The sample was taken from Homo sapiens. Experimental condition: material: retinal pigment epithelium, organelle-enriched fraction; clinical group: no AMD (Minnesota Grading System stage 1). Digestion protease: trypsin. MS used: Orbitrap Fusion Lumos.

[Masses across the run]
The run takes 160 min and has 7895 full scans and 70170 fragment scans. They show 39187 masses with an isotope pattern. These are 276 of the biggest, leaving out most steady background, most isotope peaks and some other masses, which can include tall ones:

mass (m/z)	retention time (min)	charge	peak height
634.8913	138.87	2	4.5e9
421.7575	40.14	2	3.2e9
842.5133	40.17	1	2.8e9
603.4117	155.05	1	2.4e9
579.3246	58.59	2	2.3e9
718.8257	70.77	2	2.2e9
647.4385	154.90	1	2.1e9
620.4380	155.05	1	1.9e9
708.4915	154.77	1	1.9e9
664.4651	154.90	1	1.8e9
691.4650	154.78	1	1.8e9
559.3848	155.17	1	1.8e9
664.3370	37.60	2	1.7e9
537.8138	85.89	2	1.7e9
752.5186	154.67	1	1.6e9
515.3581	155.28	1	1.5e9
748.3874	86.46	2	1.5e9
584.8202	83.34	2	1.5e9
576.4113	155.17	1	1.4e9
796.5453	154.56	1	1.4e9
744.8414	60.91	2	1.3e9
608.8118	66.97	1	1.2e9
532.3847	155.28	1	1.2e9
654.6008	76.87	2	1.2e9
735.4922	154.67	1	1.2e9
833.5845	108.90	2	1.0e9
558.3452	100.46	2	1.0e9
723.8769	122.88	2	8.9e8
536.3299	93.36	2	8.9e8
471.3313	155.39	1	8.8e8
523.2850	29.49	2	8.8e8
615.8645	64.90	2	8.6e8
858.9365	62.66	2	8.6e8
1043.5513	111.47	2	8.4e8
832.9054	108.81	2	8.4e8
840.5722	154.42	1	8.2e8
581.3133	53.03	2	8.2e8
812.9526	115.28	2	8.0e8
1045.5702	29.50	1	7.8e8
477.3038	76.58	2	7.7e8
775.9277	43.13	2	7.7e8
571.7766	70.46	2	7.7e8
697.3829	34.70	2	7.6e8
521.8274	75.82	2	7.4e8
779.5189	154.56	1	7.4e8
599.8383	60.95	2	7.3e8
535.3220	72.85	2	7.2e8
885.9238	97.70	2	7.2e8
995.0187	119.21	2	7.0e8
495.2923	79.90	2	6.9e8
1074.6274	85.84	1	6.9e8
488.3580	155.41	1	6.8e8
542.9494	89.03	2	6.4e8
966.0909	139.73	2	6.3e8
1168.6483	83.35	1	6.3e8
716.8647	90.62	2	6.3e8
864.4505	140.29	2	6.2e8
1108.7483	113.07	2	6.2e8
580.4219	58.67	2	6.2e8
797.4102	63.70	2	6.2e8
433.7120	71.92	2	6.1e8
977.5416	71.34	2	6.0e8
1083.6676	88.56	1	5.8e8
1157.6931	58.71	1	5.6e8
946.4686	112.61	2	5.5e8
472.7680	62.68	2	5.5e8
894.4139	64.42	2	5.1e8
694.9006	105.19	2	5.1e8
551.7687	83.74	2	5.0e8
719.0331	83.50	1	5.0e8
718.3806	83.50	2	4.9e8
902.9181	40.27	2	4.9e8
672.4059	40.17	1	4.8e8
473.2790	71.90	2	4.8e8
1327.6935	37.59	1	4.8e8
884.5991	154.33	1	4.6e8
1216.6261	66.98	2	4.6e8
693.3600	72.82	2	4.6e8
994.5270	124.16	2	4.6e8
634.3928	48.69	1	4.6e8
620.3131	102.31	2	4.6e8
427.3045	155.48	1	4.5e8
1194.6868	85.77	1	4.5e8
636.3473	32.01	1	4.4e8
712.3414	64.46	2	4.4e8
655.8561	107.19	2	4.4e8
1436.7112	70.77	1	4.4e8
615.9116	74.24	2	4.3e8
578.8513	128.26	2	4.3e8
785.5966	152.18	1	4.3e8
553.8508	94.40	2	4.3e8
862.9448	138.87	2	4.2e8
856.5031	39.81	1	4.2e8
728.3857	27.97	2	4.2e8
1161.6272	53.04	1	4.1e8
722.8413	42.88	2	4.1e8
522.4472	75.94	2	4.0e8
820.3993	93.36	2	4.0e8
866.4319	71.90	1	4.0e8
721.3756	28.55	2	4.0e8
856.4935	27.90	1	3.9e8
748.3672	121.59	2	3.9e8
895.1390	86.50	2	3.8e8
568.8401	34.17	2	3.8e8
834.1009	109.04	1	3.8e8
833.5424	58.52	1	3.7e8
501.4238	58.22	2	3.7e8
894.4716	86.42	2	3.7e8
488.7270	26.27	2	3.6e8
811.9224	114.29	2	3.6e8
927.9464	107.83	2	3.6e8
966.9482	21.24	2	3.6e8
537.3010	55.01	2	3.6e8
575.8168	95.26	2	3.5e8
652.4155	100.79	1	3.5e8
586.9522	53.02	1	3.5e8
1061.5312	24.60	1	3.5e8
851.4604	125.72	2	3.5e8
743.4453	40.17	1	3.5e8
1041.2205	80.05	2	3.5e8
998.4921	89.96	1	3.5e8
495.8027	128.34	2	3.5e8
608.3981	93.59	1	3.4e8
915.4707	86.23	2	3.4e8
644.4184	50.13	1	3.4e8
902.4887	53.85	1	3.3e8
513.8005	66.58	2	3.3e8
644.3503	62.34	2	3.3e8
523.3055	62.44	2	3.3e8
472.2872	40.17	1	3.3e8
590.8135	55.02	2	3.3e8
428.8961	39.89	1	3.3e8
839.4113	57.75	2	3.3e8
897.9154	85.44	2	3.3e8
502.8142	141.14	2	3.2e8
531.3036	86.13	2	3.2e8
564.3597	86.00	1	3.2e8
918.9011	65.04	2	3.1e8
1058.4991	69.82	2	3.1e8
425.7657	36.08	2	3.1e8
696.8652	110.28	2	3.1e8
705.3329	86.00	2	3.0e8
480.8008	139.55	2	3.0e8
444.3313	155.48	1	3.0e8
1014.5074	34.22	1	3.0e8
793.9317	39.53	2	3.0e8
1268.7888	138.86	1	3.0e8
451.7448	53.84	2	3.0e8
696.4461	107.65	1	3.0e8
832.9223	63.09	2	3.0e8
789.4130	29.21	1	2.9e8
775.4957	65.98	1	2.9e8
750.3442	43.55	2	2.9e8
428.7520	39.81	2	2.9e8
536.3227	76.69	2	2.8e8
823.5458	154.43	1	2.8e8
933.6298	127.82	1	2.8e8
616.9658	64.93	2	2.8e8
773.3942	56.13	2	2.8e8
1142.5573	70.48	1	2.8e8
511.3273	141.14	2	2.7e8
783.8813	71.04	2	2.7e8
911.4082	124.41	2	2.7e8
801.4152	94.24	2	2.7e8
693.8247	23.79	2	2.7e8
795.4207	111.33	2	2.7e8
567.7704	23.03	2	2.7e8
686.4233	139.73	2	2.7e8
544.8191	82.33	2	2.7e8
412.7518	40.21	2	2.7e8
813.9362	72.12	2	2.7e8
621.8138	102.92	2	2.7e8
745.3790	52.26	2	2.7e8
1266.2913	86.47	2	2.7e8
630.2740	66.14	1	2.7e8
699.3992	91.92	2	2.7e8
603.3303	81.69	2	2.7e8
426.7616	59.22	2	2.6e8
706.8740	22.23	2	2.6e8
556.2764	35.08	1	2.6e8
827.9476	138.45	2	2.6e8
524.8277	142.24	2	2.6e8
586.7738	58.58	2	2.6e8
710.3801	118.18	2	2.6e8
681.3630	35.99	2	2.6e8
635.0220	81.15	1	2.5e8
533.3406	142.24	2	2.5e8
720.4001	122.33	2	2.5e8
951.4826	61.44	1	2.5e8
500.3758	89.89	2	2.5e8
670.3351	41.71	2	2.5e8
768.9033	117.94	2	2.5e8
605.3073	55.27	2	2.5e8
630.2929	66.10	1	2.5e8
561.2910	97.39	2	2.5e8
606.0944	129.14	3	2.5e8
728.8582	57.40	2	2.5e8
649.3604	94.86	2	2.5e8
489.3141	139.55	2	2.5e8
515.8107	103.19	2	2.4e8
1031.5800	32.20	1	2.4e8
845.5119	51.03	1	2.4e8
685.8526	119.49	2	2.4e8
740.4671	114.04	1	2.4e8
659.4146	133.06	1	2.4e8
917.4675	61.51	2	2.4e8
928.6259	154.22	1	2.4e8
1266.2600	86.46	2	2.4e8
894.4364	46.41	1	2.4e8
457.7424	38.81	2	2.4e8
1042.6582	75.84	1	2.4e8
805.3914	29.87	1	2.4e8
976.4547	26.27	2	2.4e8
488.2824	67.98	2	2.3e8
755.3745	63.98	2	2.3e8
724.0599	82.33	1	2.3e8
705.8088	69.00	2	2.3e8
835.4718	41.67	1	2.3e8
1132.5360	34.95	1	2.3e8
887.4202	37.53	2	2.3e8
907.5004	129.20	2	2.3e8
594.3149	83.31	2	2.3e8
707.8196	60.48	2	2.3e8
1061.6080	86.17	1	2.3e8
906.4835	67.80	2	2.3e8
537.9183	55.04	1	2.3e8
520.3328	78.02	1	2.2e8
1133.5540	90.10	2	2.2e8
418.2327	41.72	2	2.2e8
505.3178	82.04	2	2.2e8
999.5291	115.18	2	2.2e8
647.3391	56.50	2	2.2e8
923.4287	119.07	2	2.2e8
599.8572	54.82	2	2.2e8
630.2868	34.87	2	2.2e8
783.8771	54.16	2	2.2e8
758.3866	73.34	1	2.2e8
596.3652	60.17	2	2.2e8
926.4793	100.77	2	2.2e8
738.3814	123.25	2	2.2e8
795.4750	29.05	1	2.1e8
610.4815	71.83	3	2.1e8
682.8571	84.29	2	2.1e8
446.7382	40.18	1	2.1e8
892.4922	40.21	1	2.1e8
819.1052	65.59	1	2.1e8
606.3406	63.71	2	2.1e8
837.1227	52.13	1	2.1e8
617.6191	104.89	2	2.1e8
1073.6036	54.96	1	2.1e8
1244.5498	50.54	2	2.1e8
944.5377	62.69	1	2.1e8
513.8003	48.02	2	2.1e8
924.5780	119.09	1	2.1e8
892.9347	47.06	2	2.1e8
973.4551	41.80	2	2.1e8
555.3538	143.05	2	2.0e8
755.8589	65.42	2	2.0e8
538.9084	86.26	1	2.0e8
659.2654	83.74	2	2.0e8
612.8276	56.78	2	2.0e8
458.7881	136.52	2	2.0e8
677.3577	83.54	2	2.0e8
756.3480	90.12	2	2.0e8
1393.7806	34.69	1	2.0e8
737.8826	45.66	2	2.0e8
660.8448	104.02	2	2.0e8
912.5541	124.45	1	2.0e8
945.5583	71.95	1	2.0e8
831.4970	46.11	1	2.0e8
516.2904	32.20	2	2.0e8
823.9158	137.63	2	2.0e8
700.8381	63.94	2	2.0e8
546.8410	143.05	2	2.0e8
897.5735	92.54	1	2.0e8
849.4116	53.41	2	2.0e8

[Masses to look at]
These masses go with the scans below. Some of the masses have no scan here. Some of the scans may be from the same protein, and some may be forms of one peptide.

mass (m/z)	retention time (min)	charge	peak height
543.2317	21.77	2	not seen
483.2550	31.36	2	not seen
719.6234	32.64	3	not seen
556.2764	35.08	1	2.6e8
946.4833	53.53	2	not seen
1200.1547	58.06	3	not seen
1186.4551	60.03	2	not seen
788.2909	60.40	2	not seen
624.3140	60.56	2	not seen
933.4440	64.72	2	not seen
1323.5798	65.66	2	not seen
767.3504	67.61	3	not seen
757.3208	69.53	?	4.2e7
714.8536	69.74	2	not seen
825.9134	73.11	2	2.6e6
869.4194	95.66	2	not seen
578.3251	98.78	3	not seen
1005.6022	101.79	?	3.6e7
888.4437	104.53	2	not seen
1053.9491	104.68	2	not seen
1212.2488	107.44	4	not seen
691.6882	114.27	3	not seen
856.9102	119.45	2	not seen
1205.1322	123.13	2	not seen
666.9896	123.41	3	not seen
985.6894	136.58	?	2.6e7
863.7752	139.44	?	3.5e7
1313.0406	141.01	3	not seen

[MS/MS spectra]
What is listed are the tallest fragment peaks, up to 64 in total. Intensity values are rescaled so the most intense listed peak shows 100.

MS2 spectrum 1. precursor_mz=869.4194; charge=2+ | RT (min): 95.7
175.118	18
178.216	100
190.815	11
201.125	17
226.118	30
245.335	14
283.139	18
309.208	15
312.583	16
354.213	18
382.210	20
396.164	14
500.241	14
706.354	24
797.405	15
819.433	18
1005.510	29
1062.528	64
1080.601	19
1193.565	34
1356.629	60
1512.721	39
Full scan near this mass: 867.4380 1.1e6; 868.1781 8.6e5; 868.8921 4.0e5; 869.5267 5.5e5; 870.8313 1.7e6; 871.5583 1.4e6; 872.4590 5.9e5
What each peak is:
- 175.118: y1+
- 226.118: b2+
- 283.139: b3+
- 354.213: a4+
- 382.210: b4+
- 706.354: y8+
- 819.433: y9+
- 1005.510: y10+
- 1062.528: y11+
- 1193.565: y12+
- 1356.629: y13+
- 1512.721: y15+
Potential peptides: {"PQGVYMGWLTASGSGAR": "99%"}
From: Major facilitator superfamily domain-containing protein 8 (MFSD8, Q8NHS3)

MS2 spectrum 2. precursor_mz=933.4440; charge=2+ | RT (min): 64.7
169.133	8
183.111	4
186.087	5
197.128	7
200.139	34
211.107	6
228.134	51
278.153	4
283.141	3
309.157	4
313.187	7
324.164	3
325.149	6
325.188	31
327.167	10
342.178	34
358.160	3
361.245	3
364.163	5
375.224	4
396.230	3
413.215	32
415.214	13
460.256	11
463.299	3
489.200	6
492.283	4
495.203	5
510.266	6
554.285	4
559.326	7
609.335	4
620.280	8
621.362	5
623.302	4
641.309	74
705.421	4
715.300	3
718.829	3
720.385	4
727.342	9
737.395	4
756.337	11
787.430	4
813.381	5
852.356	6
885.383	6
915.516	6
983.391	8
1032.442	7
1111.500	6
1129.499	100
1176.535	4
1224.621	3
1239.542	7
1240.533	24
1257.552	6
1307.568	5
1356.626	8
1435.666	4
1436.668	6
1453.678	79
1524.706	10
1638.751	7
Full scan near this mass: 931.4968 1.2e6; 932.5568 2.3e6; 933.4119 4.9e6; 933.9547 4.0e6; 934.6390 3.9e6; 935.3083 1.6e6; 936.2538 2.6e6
What each peak is:
- 169.133: PV-CO internal
- 186.087: NA internal
- 197.128: PV internal
- 200.139: a2+
- 211.107: b2-NH3+
- 228.134: b2+
- 278.153: y2+
- 283.141: NAP internal
- 324.164: b3-H2O+
- 325.149: b3-NH3+
- 325.188: PVQ internal
- 342.178: b3+
- 364.163: PEH internal
- 413.215: b4+
- 415.214: y3+
- 489.200: PFED internal
- 495.203: PEHM internal
- 510.266: b5+
- 609.335: b6+
- 620.280: y10-H2O++
- 623.302: y5-H2O+
- 641.309: y5+
- 718.829: y12-NH3++
- 727.342: y12++
- 737.395: b7+
- 756.337: y6+
- 885.383: y7+
- 1032.442: y8+
- 1129.499: y9+
- 1239.542: y10-H2O+
- 1240.533: y10-NH3+
- 1257.552: y10+
- 1356.626: y11+
- 1435.666: y12-H2O+
- 1436.668: y12-H2O+ 13C
- 1453.678: y12+
- 1524.706: y13+
- 1638.751: y14+
Potential peptides: {"NLNAPVQPFEDPEHMK": "99%"}
From: Prolow-density lipoprotein receptor-related protein 1 (LRP1, Q07954)

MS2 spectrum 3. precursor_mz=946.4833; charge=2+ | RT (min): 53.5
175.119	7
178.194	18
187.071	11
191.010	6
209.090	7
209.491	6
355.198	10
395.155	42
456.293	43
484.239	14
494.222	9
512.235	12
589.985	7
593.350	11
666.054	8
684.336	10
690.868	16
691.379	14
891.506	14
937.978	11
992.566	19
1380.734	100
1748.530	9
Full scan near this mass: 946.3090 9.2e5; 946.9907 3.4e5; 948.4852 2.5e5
What each peak is:
- 175.119: y1+
- 187.071: AD internal
- 209.090: b2-H2O+
- 395.155: b4-H2O+
- 456.293: y4+
- 484.239: a5+
- 494.222: b5-H2O+
- 512.235: b5+
- 593.350: y5+
- 690.868: y12++
- 891.506: y8+
- 937.978: precursor-NH3++
- 992.566: y9+
- 1380.734: y12+
Potential peptides: {"EPADVPYQTGQLHPAIR": "90%"}
From: Receptor-type tyrosine-protein phosphatase mu (PTPRM, P28827)

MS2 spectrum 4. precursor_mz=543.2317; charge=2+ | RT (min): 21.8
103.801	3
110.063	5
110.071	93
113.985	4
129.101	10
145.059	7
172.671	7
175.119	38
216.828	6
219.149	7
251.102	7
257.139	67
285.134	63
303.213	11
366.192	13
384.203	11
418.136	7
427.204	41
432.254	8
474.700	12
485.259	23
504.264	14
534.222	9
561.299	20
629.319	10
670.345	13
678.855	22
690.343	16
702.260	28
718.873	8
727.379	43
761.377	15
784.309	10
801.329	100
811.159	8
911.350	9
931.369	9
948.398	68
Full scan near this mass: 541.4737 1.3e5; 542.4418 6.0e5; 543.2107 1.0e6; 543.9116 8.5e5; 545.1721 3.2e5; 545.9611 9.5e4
What each peak is:
- 110.071: immonium H
- 175.119: y1+
- 257.139: a2+
- 285.134: b2+
- 366.192: b3-H2O+
- 384.203: b3+
- 427.204: y3+
- 474.700: y7++
- 534.222: precursor-H2O++
- 702.260: y5+
- 784.309: y6-NH3+
- 801.329: y6+
- 911.350: b7+
- 931.369: y7-NH3+
- 948.398: y7+
Potential peptides: {"HFVC[Carbamidomethyl]DHDR": "99%"}
From: Prolow-density lipoprotein receptor-related protein 1 (LRP1, Q07954)
Likely interfering peptide: DGPVRPQNAEEEKR/3 at m/z 542.27, with y2+ 303.213, y3+ 432.254, y4+ 561.299, y5+ 690.343, y6+ 761.377

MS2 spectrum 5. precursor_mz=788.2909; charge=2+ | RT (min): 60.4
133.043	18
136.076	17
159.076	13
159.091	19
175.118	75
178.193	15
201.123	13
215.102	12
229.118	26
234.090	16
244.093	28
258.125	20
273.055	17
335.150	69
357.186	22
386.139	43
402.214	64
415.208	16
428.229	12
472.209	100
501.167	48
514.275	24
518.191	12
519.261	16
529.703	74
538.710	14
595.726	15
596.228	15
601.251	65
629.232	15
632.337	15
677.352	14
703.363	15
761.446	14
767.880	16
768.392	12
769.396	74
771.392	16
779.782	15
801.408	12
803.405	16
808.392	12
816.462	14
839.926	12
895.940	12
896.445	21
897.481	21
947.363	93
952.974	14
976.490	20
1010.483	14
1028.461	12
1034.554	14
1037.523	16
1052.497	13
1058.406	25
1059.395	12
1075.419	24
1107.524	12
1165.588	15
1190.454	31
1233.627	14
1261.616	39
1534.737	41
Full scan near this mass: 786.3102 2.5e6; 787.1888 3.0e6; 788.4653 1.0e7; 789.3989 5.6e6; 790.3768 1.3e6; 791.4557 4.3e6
What each peak is:
- 133.043: immonium C(cam)
- 159.091: immonium W
- 175.118: y1+
- 201.123: LD-CO internal
- 229.118: LD internal
- 244.093: DQ internal
- 273.055: b2+
- 335.150: y2+
- 386.139: b3+
- 472.209: y3+
- 501.167: b4+
- 529.703: y7-NH3++
- 595.726: y8++
- 596.228: y8++ 13C
- 601.251: y4+
- 629.232: b5+
- 779.782: precursor-NH3++
- 947.363: y6+
- 1058.406: y7-NH3+
- 1075.419: y7+
- 1190.454: y8+
Potential peptides: {"C[Pyro-carbamidomethyl]ELDQC[Carbamidomethyl]WEHC[Carbamidomethyl]R": "75%", "anything else": "25%"}
From: Prolow-density lipoprotein receptor-related protein 1 (LRP1, Q07954), if the peptide is right

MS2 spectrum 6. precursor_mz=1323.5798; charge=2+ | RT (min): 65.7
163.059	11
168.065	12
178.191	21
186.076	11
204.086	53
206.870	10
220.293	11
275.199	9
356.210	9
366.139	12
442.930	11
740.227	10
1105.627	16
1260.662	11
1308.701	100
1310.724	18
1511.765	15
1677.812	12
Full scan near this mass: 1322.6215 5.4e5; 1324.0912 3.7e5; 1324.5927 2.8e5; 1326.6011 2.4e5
What each peak is: -
Potential peptides: none found

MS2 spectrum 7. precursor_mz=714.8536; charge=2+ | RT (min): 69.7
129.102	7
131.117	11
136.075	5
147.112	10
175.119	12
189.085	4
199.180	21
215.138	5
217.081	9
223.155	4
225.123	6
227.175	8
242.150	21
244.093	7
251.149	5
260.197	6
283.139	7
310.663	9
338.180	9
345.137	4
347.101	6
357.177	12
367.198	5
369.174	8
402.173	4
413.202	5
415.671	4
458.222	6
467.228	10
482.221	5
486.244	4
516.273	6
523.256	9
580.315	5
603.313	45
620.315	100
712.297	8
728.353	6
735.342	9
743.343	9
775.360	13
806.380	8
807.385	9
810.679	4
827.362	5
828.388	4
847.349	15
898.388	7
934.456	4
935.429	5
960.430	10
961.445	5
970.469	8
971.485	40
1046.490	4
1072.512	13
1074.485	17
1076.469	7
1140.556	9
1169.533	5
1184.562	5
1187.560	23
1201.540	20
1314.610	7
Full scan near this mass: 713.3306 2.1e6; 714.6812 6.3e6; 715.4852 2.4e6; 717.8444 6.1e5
What each peak is:
- 129.102: y1-H2O+
- 147.112: y1+
- 225.123: b2-NH3+
- 242.150: b2+
- 260.197: y2+
- 345.137: QDT internal
- 357.177: b3+
- 369.174: PVGD internal
- 413.202: DTPV internal
- 458.222: b4+
- 486.244: y9++
- 603.313: y5+
- 775.360: y7+
- 971.485: y9+
- 1169.533: b11+
- 1187.560: y11+
Potential peptides: {"LQDTPVGDPMDLK": "99%"}
From: Polyamine-transporting ATPase 13A2 (ATP13A2, Q9NQ11)

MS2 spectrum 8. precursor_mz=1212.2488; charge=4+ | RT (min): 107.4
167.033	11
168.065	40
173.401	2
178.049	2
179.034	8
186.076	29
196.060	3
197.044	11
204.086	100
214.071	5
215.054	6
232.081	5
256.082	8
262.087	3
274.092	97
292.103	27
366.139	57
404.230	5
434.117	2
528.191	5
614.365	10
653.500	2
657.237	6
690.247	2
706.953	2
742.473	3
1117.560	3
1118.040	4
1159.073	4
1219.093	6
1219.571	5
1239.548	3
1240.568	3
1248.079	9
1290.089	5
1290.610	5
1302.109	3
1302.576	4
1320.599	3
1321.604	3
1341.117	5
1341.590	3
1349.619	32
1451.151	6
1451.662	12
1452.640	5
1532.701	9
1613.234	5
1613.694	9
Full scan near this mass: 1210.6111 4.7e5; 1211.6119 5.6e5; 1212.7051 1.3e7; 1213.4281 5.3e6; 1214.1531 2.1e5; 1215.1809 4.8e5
What each peak is:
- 168.065: HexNAc-2H2O oxonium
- 186.076: HexNAc-H2O oxonium
- 204.086: HexNAc oxonium
- 262.087: b2+
- 366.139: HexHexNAc oxonium
- 404.230: y3+
- 528.191: Hex2HexNAc oxonium
- 614.365: y5+
- 742.473: y6+
- 1117.560: y18++
- 1248.079: Y0++
- 1349.619: Y1++
- 1451.151: Y2++
- 1451.662: Y2++ 13C
- 1613.234: Y4++
Potential peptides: {"TC[Carbamidomethyl]PLDEFQC[Carbamidomethyl]NNTLC[Carbamidomethyl]KPLAWK, glycosylated (about 2351 Da of glycan, composition uncertain)": "90%"}
From: Prolow-density lipoprotein receptor-related protein 1 (LRP1, Q07954)

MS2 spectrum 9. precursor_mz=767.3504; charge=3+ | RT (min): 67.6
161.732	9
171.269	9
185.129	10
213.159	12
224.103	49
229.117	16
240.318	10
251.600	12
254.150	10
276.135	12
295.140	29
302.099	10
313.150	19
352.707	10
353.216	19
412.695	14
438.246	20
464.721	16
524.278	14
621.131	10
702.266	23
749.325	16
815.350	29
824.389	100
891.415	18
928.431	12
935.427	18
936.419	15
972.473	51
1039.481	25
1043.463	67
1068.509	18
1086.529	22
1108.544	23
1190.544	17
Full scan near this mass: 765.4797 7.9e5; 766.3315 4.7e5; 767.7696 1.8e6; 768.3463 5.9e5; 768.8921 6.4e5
What each peak is:
- 229.117: LD internal
- 295.140: SQP-H2O internal
- 313.150: SQP internal
- 412.695: y8++
- 438.246: y4+
- 464.721: b7++
- 702.266: b5+
- 815.350: b6+
- 824.389: y8+
- 928.431: b7+
- 935.427: y9-NH3+
- 1039.481: y10+
- 1043.463: b8+
Potential peptides: {"HFC[Carbamidomethyl]QEILDFASQPSDSPGHK": "90%"}
From: Trafficking protein particle complex subunit 10 (TRAPPC10, P48553)

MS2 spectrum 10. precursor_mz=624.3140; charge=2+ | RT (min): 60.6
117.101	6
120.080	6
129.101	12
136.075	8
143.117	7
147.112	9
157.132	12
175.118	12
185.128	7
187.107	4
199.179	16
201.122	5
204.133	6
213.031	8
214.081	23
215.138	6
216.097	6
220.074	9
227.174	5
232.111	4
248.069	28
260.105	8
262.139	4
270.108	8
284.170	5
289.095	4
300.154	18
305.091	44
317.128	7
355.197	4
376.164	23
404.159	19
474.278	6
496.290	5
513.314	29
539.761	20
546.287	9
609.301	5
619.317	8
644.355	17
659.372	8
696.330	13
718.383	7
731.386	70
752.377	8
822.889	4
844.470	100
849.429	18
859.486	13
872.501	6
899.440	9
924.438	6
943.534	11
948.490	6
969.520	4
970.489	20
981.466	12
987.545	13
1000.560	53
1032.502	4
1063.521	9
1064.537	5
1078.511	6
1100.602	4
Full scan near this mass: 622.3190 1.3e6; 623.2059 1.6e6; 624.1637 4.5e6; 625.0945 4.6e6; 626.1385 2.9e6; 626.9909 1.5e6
What each peak is:
- 175.118: y1+
- 201.122: IS internal
- 220.074: a2+
- 248.069: b2+
- 305.091: b3+
- 317.128: C[Carbamidomethyl]GV internal
- 376.164: a4+
- 404.159: b4+
- 496.290: y5-NH3+
- 513.314: y5+
- 644.355: y6+
- 731.386: y7+
- 844.470: y8+
- 943.534: y9+
- 1000.560: y10+
Potential peptides: {"SC[Carbamidomethyl]GVISMPVAAR": "99%"}
From: Trafficking protein particle complex subunit 10 (TRAPPC10, P48553)

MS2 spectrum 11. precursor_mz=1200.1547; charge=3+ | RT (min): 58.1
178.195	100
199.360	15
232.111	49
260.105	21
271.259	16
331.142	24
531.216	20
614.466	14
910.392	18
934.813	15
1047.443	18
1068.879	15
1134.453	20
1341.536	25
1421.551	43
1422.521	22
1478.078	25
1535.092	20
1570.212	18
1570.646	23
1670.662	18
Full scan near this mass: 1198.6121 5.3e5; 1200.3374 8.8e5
What each peak is:
- 232.111: a2+
- 260.105: b2+
- 331.142: b3+
- 531.216: b5+
- 910.392: y15++
Potential peptides: {"C[Carbamidomethyl]VAEALLC[Carbamidomethyl]NGQDDC[Carbamidomethyl]GDSSDERGC[Carbamidomethyl]HINEC[Carbamidomethyl]LSR at M+1": "35%", "C[Carbamidomethyl]VAEALLC[Carbamidomethyl]N[Deamidated]GQDDC[Carbamidomethyl]GDSSDERGC[Carbamidomethyl]HINEC[Carbamidomethyl]LSR": "20%", "anything else": "45%"}
From: Prolow-density lipoprotein receptor-related protein 1 (LRP1, Q07954), if the peptide is right

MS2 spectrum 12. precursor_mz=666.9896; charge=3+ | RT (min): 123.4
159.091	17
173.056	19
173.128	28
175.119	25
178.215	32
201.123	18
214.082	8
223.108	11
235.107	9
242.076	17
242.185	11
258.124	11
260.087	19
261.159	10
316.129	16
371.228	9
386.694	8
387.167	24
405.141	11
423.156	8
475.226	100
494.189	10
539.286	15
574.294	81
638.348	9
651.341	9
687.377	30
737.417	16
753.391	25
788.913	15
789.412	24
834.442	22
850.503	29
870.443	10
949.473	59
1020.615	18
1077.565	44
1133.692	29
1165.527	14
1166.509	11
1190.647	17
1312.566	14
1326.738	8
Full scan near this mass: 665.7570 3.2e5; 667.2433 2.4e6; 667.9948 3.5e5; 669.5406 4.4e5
What each peak is:
- 159.091: immonium W
- 173.056: b2+
- 175.119: y1+
- 235.107: YA internal
- 242.076: b3-H2O+
- 242.185: IK internal
- 258.124: AW internal
- 260.087: b3+
- 261.159: FL internal
- 316.129: WE internal
- 387.167: AWE internal
- 405.141: b4-H2O+
- 423.156: b4+
- 475.226: y4+
- 494.189: b5+
- 539.286: y9++
- 574.294: y5+
- 651.341: y11-H2O++
- 687.377: y6+
- 753.391: y12++
- 788.913: y13++
- 789.412: y13++ 13C
- 834.442: y7+
- 870.443: y14++
- 949.473: y8+
- 1077.565: y9+
- 1165.527: b10+
- 1190.647: y10+
- 1312.566: b11+
Potential peptides: {"DGSYAWEIKDFLVGQDR": "99%"}
From: LRP chaperone MESD (MESD, Q14696)
Likely interfering peptide: TVLGILVSYQIK/2 at m/z 667.41, with b2+ 201.123, b4+ 371.228, y5+ 638.348, y6+ 737.417, y7+ 850.503, y10+ 1133.692

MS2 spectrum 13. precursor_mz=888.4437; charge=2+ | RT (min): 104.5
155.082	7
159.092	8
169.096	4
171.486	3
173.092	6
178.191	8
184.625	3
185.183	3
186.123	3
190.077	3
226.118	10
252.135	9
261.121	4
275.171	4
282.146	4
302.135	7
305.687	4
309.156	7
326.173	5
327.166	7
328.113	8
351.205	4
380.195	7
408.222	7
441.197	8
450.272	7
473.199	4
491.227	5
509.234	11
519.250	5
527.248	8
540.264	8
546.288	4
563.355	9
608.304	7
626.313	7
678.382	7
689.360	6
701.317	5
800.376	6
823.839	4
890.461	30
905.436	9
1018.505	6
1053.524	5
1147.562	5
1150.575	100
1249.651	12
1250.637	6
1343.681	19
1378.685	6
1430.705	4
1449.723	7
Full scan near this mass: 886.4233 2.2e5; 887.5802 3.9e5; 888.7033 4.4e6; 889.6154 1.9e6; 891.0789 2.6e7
What each peak is:
- 155.082: b2+
- 169.096: PA internal
- 173.092: AT internal
- 226.118: b3+
- 261.121: PY internal
- 302.135: TAE internal
- 309.156: b4-H2O+
- 326.173: EVP internal
- 327.166: b4+
- 328.113: PDD internal
- 351.205: y3+
- 380.195: b5-H2O+
- 441.197: PDDL internal
- 450.272: y4+
- 473.199: PYPD internal
- 509.234: b6-H2O+
- 527.248: b6+
- 540.264: PDDLV internal
- 563.355: y5+
- 608.304: b7-H2O+
- 626.313: b7+
- 678.382: y6+
- 701.317: PYPDDL internal
- 890.461: y8+
- 1053.524: y9+
- 1150.575: y10+
- 1249.651: y11+
- 1378.685: y12+
- 1449.723: y13+
Potential peptides: {"GPATAEVPYPDDLVGFK": "99%"}
From: Superkiller complex protein 2 (SKIC2, Q15477)

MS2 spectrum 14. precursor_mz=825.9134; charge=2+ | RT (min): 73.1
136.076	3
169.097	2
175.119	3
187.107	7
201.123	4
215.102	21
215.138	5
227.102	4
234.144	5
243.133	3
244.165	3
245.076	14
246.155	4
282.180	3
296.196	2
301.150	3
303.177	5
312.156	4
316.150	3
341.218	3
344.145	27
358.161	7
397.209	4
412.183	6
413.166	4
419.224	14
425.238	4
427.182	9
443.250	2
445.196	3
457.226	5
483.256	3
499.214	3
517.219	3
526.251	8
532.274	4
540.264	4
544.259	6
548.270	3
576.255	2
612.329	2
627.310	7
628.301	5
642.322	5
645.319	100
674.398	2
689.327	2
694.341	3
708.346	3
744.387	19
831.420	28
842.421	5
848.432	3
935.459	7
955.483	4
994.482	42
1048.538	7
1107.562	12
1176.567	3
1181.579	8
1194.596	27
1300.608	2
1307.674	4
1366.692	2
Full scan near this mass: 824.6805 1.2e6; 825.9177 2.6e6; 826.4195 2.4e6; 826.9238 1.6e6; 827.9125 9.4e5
What each peak is:
- 136.076: immonium Y
- 187.107: a2+
- 201.123: LS internal
- 215.102: b2+
- 215.138: EL-CO internal
- 227.102: PE internal
- 234.144: y2+
- 243.133: EL internal
- 245.076: DE internal
- 316.150: a3+
- 344.145: b3+
- 358.161: DEL internal
- 412.183: PEGQ internal
- 419.224: y4+
- 443.250: ELSL internal
- 457.226: b4+
- 499.214: PEGQS internal
- 526.251: b5-H2O+
- 544.259: b5+
- 548.270: y5+
- 627.310: y6-H2O+
- 645.319: y6+
- 744.387: y7+
- 831.420: y8+
- 994.482: y9+
- 1107.562: y10+
- 1194.596: y11+
- 1307.674: y12+
Potential peptides: {"VDELSLYSVPEGQSK": "99%"}
From: MICOS complex subunit MIC26 (APOO, Q9BUR5)

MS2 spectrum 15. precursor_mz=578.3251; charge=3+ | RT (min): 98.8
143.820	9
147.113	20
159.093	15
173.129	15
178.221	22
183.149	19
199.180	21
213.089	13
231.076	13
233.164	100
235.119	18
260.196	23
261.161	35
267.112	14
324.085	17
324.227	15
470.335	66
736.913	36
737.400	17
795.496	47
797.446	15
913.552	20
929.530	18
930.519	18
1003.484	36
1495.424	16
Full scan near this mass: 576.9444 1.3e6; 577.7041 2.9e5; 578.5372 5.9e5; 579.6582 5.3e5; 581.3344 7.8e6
What each peak is:
- 147.113: y1+
- 213.089: DP internal
- 233.164: a2+
- 235.119: PH internal
- 260.196: y2+
- 261.161: b2+
- 324.227: PLL internal
- 470.335: y4+
- 736.913: y13++
- 737.400: b13++
- 795.496: y7+
Potential peptides: {"FLISDQPHPIDPLLK": "90%"}
From: Cullin-associated NEDD8-dissociated protein 2 (CAND2, O75155)

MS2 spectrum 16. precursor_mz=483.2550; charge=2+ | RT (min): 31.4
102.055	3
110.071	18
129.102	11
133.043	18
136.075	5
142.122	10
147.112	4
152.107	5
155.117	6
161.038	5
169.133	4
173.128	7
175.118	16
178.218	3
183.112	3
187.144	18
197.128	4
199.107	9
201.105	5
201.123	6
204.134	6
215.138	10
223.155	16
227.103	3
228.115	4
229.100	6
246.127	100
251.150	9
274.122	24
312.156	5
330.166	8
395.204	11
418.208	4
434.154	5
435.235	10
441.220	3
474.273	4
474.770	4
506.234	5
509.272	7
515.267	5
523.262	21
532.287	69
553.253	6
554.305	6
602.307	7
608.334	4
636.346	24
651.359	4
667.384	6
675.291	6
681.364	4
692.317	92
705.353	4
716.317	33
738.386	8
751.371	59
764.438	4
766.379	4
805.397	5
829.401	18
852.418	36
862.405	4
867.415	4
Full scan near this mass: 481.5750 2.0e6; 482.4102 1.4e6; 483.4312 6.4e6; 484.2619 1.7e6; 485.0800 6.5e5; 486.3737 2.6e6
What each peak is:
- 136.075: immonium Y
- 175.118: y1+
- 187.144: a2+
- 197.128: b2-H2O+
- 215.138: b2+
- 312.156: b3-H2O+
- 330.166: b3+
- 395.204: y3+
- 506.234: y4-NH3+
- 523.262: y4+
- 636.346: y5+
- 751.371: y6+
- 852.418: y7+
Potential peptides: {"LTDIQYGR": "99%"}
From: Branched-chain-amino-acid aminotransferase, cytosolic (BCAT1, P54687)
Likely interfering peptide: C[Carbamidomethyl]IC[Carbamidomethyl]PPYR/2 at m/z 483.22, with b2+ 274.122, b3+ 434.154, y3+ 435.235, y4+ 532.287, y5+ 692.317, y6+ 805.397

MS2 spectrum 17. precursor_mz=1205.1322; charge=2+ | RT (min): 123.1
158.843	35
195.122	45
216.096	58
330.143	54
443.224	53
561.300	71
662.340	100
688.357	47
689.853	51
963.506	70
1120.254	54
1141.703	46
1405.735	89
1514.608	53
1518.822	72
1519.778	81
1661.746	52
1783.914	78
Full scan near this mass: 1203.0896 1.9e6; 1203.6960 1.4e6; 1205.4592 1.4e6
What each peak is:
- 216.096: b2+
- 330.143: b3+
- 443.224: b4+
- 561.300: y5+
- 662.340: y6+
- 963.506: y9+
- 1405.735: y14+
- 1518.822: y15+
Potential peptides: {"SQNILATYLSGAQVSTITPTSTR": "90%"}
From: Prolow-density lipoprotein receptor-related protein 1 (LRP1, Q07954)

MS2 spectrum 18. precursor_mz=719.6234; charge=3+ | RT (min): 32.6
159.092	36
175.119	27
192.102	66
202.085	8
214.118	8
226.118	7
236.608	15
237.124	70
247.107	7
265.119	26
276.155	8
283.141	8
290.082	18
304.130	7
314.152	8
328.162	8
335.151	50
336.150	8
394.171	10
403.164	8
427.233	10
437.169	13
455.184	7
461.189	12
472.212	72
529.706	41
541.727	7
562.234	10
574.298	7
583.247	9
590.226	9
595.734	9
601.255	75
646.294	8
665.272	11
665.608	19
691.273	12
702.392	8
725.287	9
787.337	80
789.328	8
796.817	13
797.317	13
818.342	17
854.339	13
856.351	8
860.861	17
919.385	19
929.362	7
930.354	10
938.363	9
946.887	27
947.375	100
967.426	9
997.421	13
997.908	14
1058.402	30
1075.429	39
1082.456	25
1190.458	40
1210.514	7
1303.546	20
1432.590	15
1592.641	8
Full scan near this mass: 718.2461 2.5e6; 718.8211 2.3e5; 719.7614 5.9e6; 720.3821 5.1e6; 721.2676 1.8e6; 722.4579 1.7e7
What each peak is:
- 159.092: immonium W
- 175.119: y1+
- 236.608: y3++
- 237.124: a2+
- 247.107: b2-H2O+
- 265.119: b2+
- 283.141: b5++
- 290.082: C[Carbamidomethyl]E internal
- 304.130: b3-H2O+
- 335.151: y2+
- 394.171: y5++
- 403.164: C[Carbamidomethyl]EL internal
- 437.169: b4+
- 455.184: y3-NH3+
- 472.212: y3+
- 529.706: y7-NH3++
- 541.727: b9++
- 583.247: y4-H2O+
- 595.734: y8++
- 601.255: y4+
- 665.272: y15+++
- 665.608: y15+++ 13C
- 725.287: b6+
- 787.337: y5+
- 796.817: y11++
- 797.317: y11++ 13C
- 854.339: b7+
- 860.861: y12++
- 929.362: y6-H2O+
- 930.354: y6-NH3+
- 938.363: y14-NH3++
- 946.887: y14++
- 947.375: y6+
- 967.426: b8+
- 997.421: y15++
- 1058.402: y7-NH3+
- 1075.429: y7+
- 1082.456: b9+
- 1190.458: y8+
- 1210.514: b10+
- 1303.546: y9+
- 1432.590: y10+
- 1592.641: y11+
Potential peptides: {"YTGDKC[Carbamidomethyl]ELDQC[Carbamidomethyl]WEHC[Carbamidomethyl]R": "99%"}
From: Prolow-density lipoprotein receptor-related protein 1 (LRP1, Q07954)

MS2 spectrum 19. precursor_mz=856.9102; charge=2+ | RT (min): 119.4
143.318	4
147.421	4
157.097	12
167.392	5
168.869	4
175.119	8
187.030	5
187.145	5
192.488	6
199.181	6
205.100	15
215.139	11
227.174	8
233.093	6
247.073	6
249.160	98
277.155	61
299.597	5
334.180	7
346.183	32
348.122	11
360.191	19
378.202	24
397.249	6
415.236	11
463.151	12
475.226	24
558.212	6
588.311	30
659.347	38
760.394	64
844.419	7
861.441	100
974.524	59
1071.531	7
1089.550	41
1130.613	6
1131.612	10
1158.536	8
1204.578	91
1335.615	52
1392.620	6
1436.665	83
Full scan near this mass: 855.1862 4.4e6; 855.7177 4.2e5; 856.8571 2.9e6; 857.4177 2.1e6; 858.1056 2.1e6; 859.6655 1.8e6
What each peak is:
- 175.119: y1+
- 187.145: LT-CO internal
- 215.139: LT internal
- 247.073: MD internal
- 249.160: a2+
- 277.155: b2+
- 346.183: y3+
- 348.122: TMD internal
- 360.191: b3-H2O+
- 378.202: b3+
- 463.151: TMDD internal
- 475.226: y4+
- 588.311: y5+
- 659.347: y6+
- 760.394: y7+
- 844.419: y8-NH3+
- 861.441: y8+
- 974.524: y9+
- 1089.550: y10+
- 1204.578: y11+
- 1335.615: y12+
- 1436.665: y13+
Potential peptides: {"YLTMDDLTTALEGNR": "99%"}
From: Branched-chain-amino-acid aminotransferase, cytosolic (BCAT1, P54687)

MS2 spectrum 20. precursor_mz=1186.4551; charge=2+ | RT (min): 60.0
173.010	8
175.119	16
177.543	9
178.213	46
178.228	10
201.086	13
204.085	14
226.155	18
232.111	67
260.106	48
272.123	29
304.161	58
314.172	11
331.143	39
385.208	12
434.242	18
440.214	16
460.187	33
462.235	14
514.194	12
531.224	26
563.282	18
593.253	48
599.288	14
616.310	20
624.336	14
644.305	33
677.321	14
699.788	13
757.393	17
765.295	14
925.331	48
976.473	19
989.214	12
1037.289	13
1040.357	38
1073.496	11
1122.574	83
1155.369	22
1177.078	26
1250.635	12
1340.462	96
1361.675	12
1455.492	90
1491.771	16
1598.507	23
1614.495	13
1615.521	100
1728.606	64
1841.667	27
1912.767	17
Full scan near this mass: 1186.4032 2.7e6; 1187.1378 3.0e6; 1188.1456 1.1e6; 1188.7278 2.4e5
What each peak is:
- 175.119: y1+
- 201.086: AE internal
- 232.111: a2+
- 260.106: b2+
- 272.123: AEA internal
- 304.161: y2+
- 314.172: EAL internal
- 331.143: b3+
- 385.208: AEAL internal
- 460.187: b4+
- 531.224: b5+
- 593.253: y5+
- 616.310: a6+
- 644.305: b6+
- 757.393: b7+
- 765.295: y7+
- 925.331: y8+
- 1040.357: y9+
- 1340.462: y12+
- 1455.492: y13+
- 1598.507: y14-NH3+
- 1615.521: y14+
- 1728.606: y15+
Potential peptides: {"C[Carbamidomethyl]VAEALLC[Carbamidomethyl]N[Deamidated]GQDDC[Carbamidomethyl]GDSSDER": "99%"}
From: Prolow-density lipoprotein receptor-related protein 1 (LRP1, Q07954)

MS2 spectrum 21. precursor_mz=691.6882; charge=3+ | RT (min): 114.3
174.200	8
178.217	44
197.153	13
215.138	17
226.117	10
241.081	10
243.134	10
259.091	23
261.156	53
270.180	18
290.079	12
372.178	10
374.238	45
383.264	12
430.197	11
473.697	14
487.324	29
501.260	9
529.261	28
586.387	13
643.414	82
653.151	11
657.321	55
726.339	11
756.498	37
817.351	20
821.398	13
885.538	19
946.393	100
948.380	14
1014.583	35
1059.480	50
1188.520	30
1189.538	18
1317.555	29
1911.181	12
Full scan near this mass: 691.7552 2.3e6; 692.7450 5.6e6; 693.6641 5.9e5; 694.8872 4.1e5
What each peak is:
- 215.138: EI-CO internal
- 241.081: EE-H2O internal
- 243.134: EI internal
- 259.091: EE internal
- 261.156: y2+
- 270.180: LGV internal
- 290.079: C[Carbamidomethyl]E internal
- 372.178: EIE internal
- 374.238: y3+
- 383.264: LGVI internal
- 430.197: b4+
- 473.697: b8++
- 487.324: y4+
- 529.261: b5+
- 586.387: y5+
- 643.414: y6+
- 657.321: b6+
- 756.498: y7+
- 817.351: b7+
- 885.538: y8+
- 946.393: b8+
- 1014.583: y9+
- 1059.480: b9+
- 1188.520: b10+
- 1317.555: b11+
Potential peptides: {"KGDEVQC[Carbamidomethyl]EIEELGVIINK": "99%"}
From: Oxaloacetate tautomerase FAHD2A, mitochondrial (FAHD2A, Q96GK7) (or a close relative)

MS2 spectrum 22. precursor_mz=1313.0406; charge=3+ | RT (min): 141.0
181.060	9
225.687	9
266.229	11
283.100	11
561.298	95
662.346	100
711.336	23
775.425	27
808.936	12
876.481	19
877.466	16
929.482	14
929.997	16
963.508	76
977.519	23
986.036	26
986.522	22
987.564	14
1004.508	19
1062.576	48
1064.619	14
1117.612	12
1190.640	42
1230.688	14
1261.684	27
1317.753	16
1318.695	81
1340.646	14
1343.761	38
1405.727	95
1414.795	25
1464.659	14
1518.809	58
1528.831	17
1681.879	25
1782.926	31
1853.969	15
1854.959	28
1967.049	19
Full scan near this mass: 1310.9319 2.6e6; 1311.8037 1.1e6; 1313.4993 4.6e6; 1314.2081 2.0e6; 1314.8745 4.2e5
Against scan 17, the neutral mass is about 1527.85 Da heavier. Recurring here: that scan's y5+, y6+, y9+, y14+ and y15+.
What each peak is:
- 561.298: y5+
- 662.346: y6+
- 711.336: b6+
- 775.425: y7+
- 876.481: y8+
- 929.482: b17++
- 963.508: y9+
- 977.519: b18-NH3++
- 986.036: b18++
- 986.522: b9-H2O+
- 1004.508: b9+
- 1062.576: y10+
- 1117.612: b10+
- 1190.640: y11+
- 1230.688: b11+
- 1261.684: y12+
- 1318.695: y13+
- 1343.761: b12+
- 1405.727: y14+
- 1414.795: b13+
- 1518.809: y15+
- 1528.831: b14+
- 1681.879: y16+
- 1782.926: y17+
- 1853.969: y18+
- 1854.959: y18+ 13C
- 1967.049: y19+
Potential peptides: {"NEPVDRPPVLLIANSQNILATYLSGAQVSTITPTSTR": "99%"}
From: Prolow-density lipoprotein receptor-related protein 1 (LRP1, Q07954)

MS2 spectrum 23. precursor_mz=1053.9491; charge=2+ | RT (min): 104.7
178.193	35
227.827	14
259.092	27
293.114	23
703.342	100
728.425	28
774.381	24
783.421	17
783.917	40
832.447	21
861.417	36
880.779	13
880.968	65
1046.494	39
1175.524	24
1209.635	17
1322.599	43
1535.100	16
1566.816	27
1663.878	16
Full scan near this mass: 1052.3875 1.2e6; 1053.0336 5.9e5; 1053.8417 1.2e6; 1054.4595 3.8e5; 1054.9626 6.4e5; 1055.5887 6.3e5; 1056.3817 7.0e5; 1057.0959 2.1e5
What each peak is:
- 259.092: b2+
- 293.114: EY internal
- 703.342: y6+
- 774.381: y7+
- 861.417: y8+
- 1046.494: y10+
- 1175.524: y11+
- 1322.599: y12+
Potential peptides: {"EEYESFFEGQSAPWDSAK": "90%"}
From: Receptor-type tyrosine-protein phosphatase mu (PTPRM, P28827)

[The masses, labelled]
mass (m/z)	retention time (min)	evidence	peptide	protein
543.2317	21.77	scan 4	HFVC[Carbamidomethyl]DHDR	LRP1
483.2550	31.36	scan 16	LTDIQYGR	BCAT1
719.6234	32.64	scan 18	YTGDKC[Carbamidomethyl]ELDQC[Carbamidomethyl]WEHC[Carbamidomethyl]R	LRP1
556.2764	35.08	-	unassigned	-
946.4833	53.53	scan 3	EPADVPYQTGQLHPAIR	PTPRM
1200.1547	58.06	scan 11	C[Carbamidomethyl]VAEALLC[Carbamidomethyl]NGQDDC[Carbamidomethyl]GDSSDERGC[Carbamidomethyl]HINEC[Carbamidomethyl]LSR at M+1 (only a guess)	LRP1, if the peptide is right
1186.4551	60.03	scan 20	C[Carbamidomethyl]VAEALLC[Carbamidomethyl]N[Deamidated]GQDDC[Carbamidomethyl]GDSSDER	LRP1
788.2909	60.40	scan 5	C[Pyro-carbamidomethyl]ELDQC[Carbamidomethyl]WEHC[Carbamidomethyl]R (uncertain)	LRP1, if the peptide is right
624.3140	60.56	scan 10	SC[Carbamidomethyl]GVISMPVAAR	TRAPPC10
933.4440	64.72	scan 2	NLNAPVQPFEDPEHMK	LRP1
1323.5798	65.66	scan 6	unassigned	-
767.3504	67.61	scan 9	HFC[Carbamidomethyl]QEILDFASQPSDSPGHK	TRAPPC10
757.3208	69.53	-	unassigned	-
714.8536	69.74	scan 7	LQDTPVGDPMDLK	ATP13A2
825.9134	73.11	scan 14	VDELSLYSVPEGQSK	APOO
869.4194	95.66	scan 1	PQGVYMGWLTASGSGAR	MFSD8
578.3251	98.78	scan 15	FLISDQPHPIDPLLK	CAND2
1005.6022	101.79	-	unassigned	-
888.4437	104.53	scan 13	GPATAEVPYPDDLVGFK	SKIC2
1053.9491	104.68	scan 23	EEYESFFEGQSAPWDSAK	PTPRM
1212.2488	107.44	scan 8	TC[Carbamidomethyl]PLDEFQC[Carbamidomethyl]NNTLC[Carbamidomethyl]KPLAWK with an N-glycan of about 2351 Da, composition not settled	LRP1
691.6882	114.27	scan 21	KGDEVQC[Carbamidomethyl]EIEELGVIINK	FAHD2A (or a close relative)
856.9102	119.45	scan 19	YLTMDDLTTALEGNR	BCAT1
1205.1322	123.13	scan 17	SQNILATYLSGAQVSTITPTSTR	LRP1
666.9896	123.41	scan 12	DGSYAWEIKDFLVGQDR	MESD
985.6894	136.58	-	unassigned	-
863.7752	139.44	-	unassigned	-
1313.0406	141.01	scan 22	NEPVDRPPVLLIANSQNILATYLSGAQVSTITPTSTR	LRP1

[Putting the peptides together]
- Scans 2, 4, 8, 17, 18, 20 and 22: 7 peptides of Prolow-density lipoprotein receptor-related protein 1 (LRP1, Q07954). These scans cover residues 192-228, 2219-2234, 2834-2841, 2917-2937, 3653-3672 and 4226-4241 of its 4544 residues. Scans 5 and 11 may belong here too.
- Scans 3 and 23: 2 peptides of Receptor-type tyrosine-protein phosphatase mu (PTPRM, P28827). These scans cover residues 865-881 and 902-919 of its 1452 residues.
- Scans 9 and 10: 2 peptides of Trafficking protein particle complex subunit 10 (TRAPPC10, P48553). These scans cover residues 558-577 and 1129-1140 of its 1259 residues.
- Scans 16 and 19: 2 peptides of Branched-chain-amino-acid aminotransferase, cytosolic (BCAT1, P54687). These scans cover residues 310-324 and 369-376 of its 386 residues.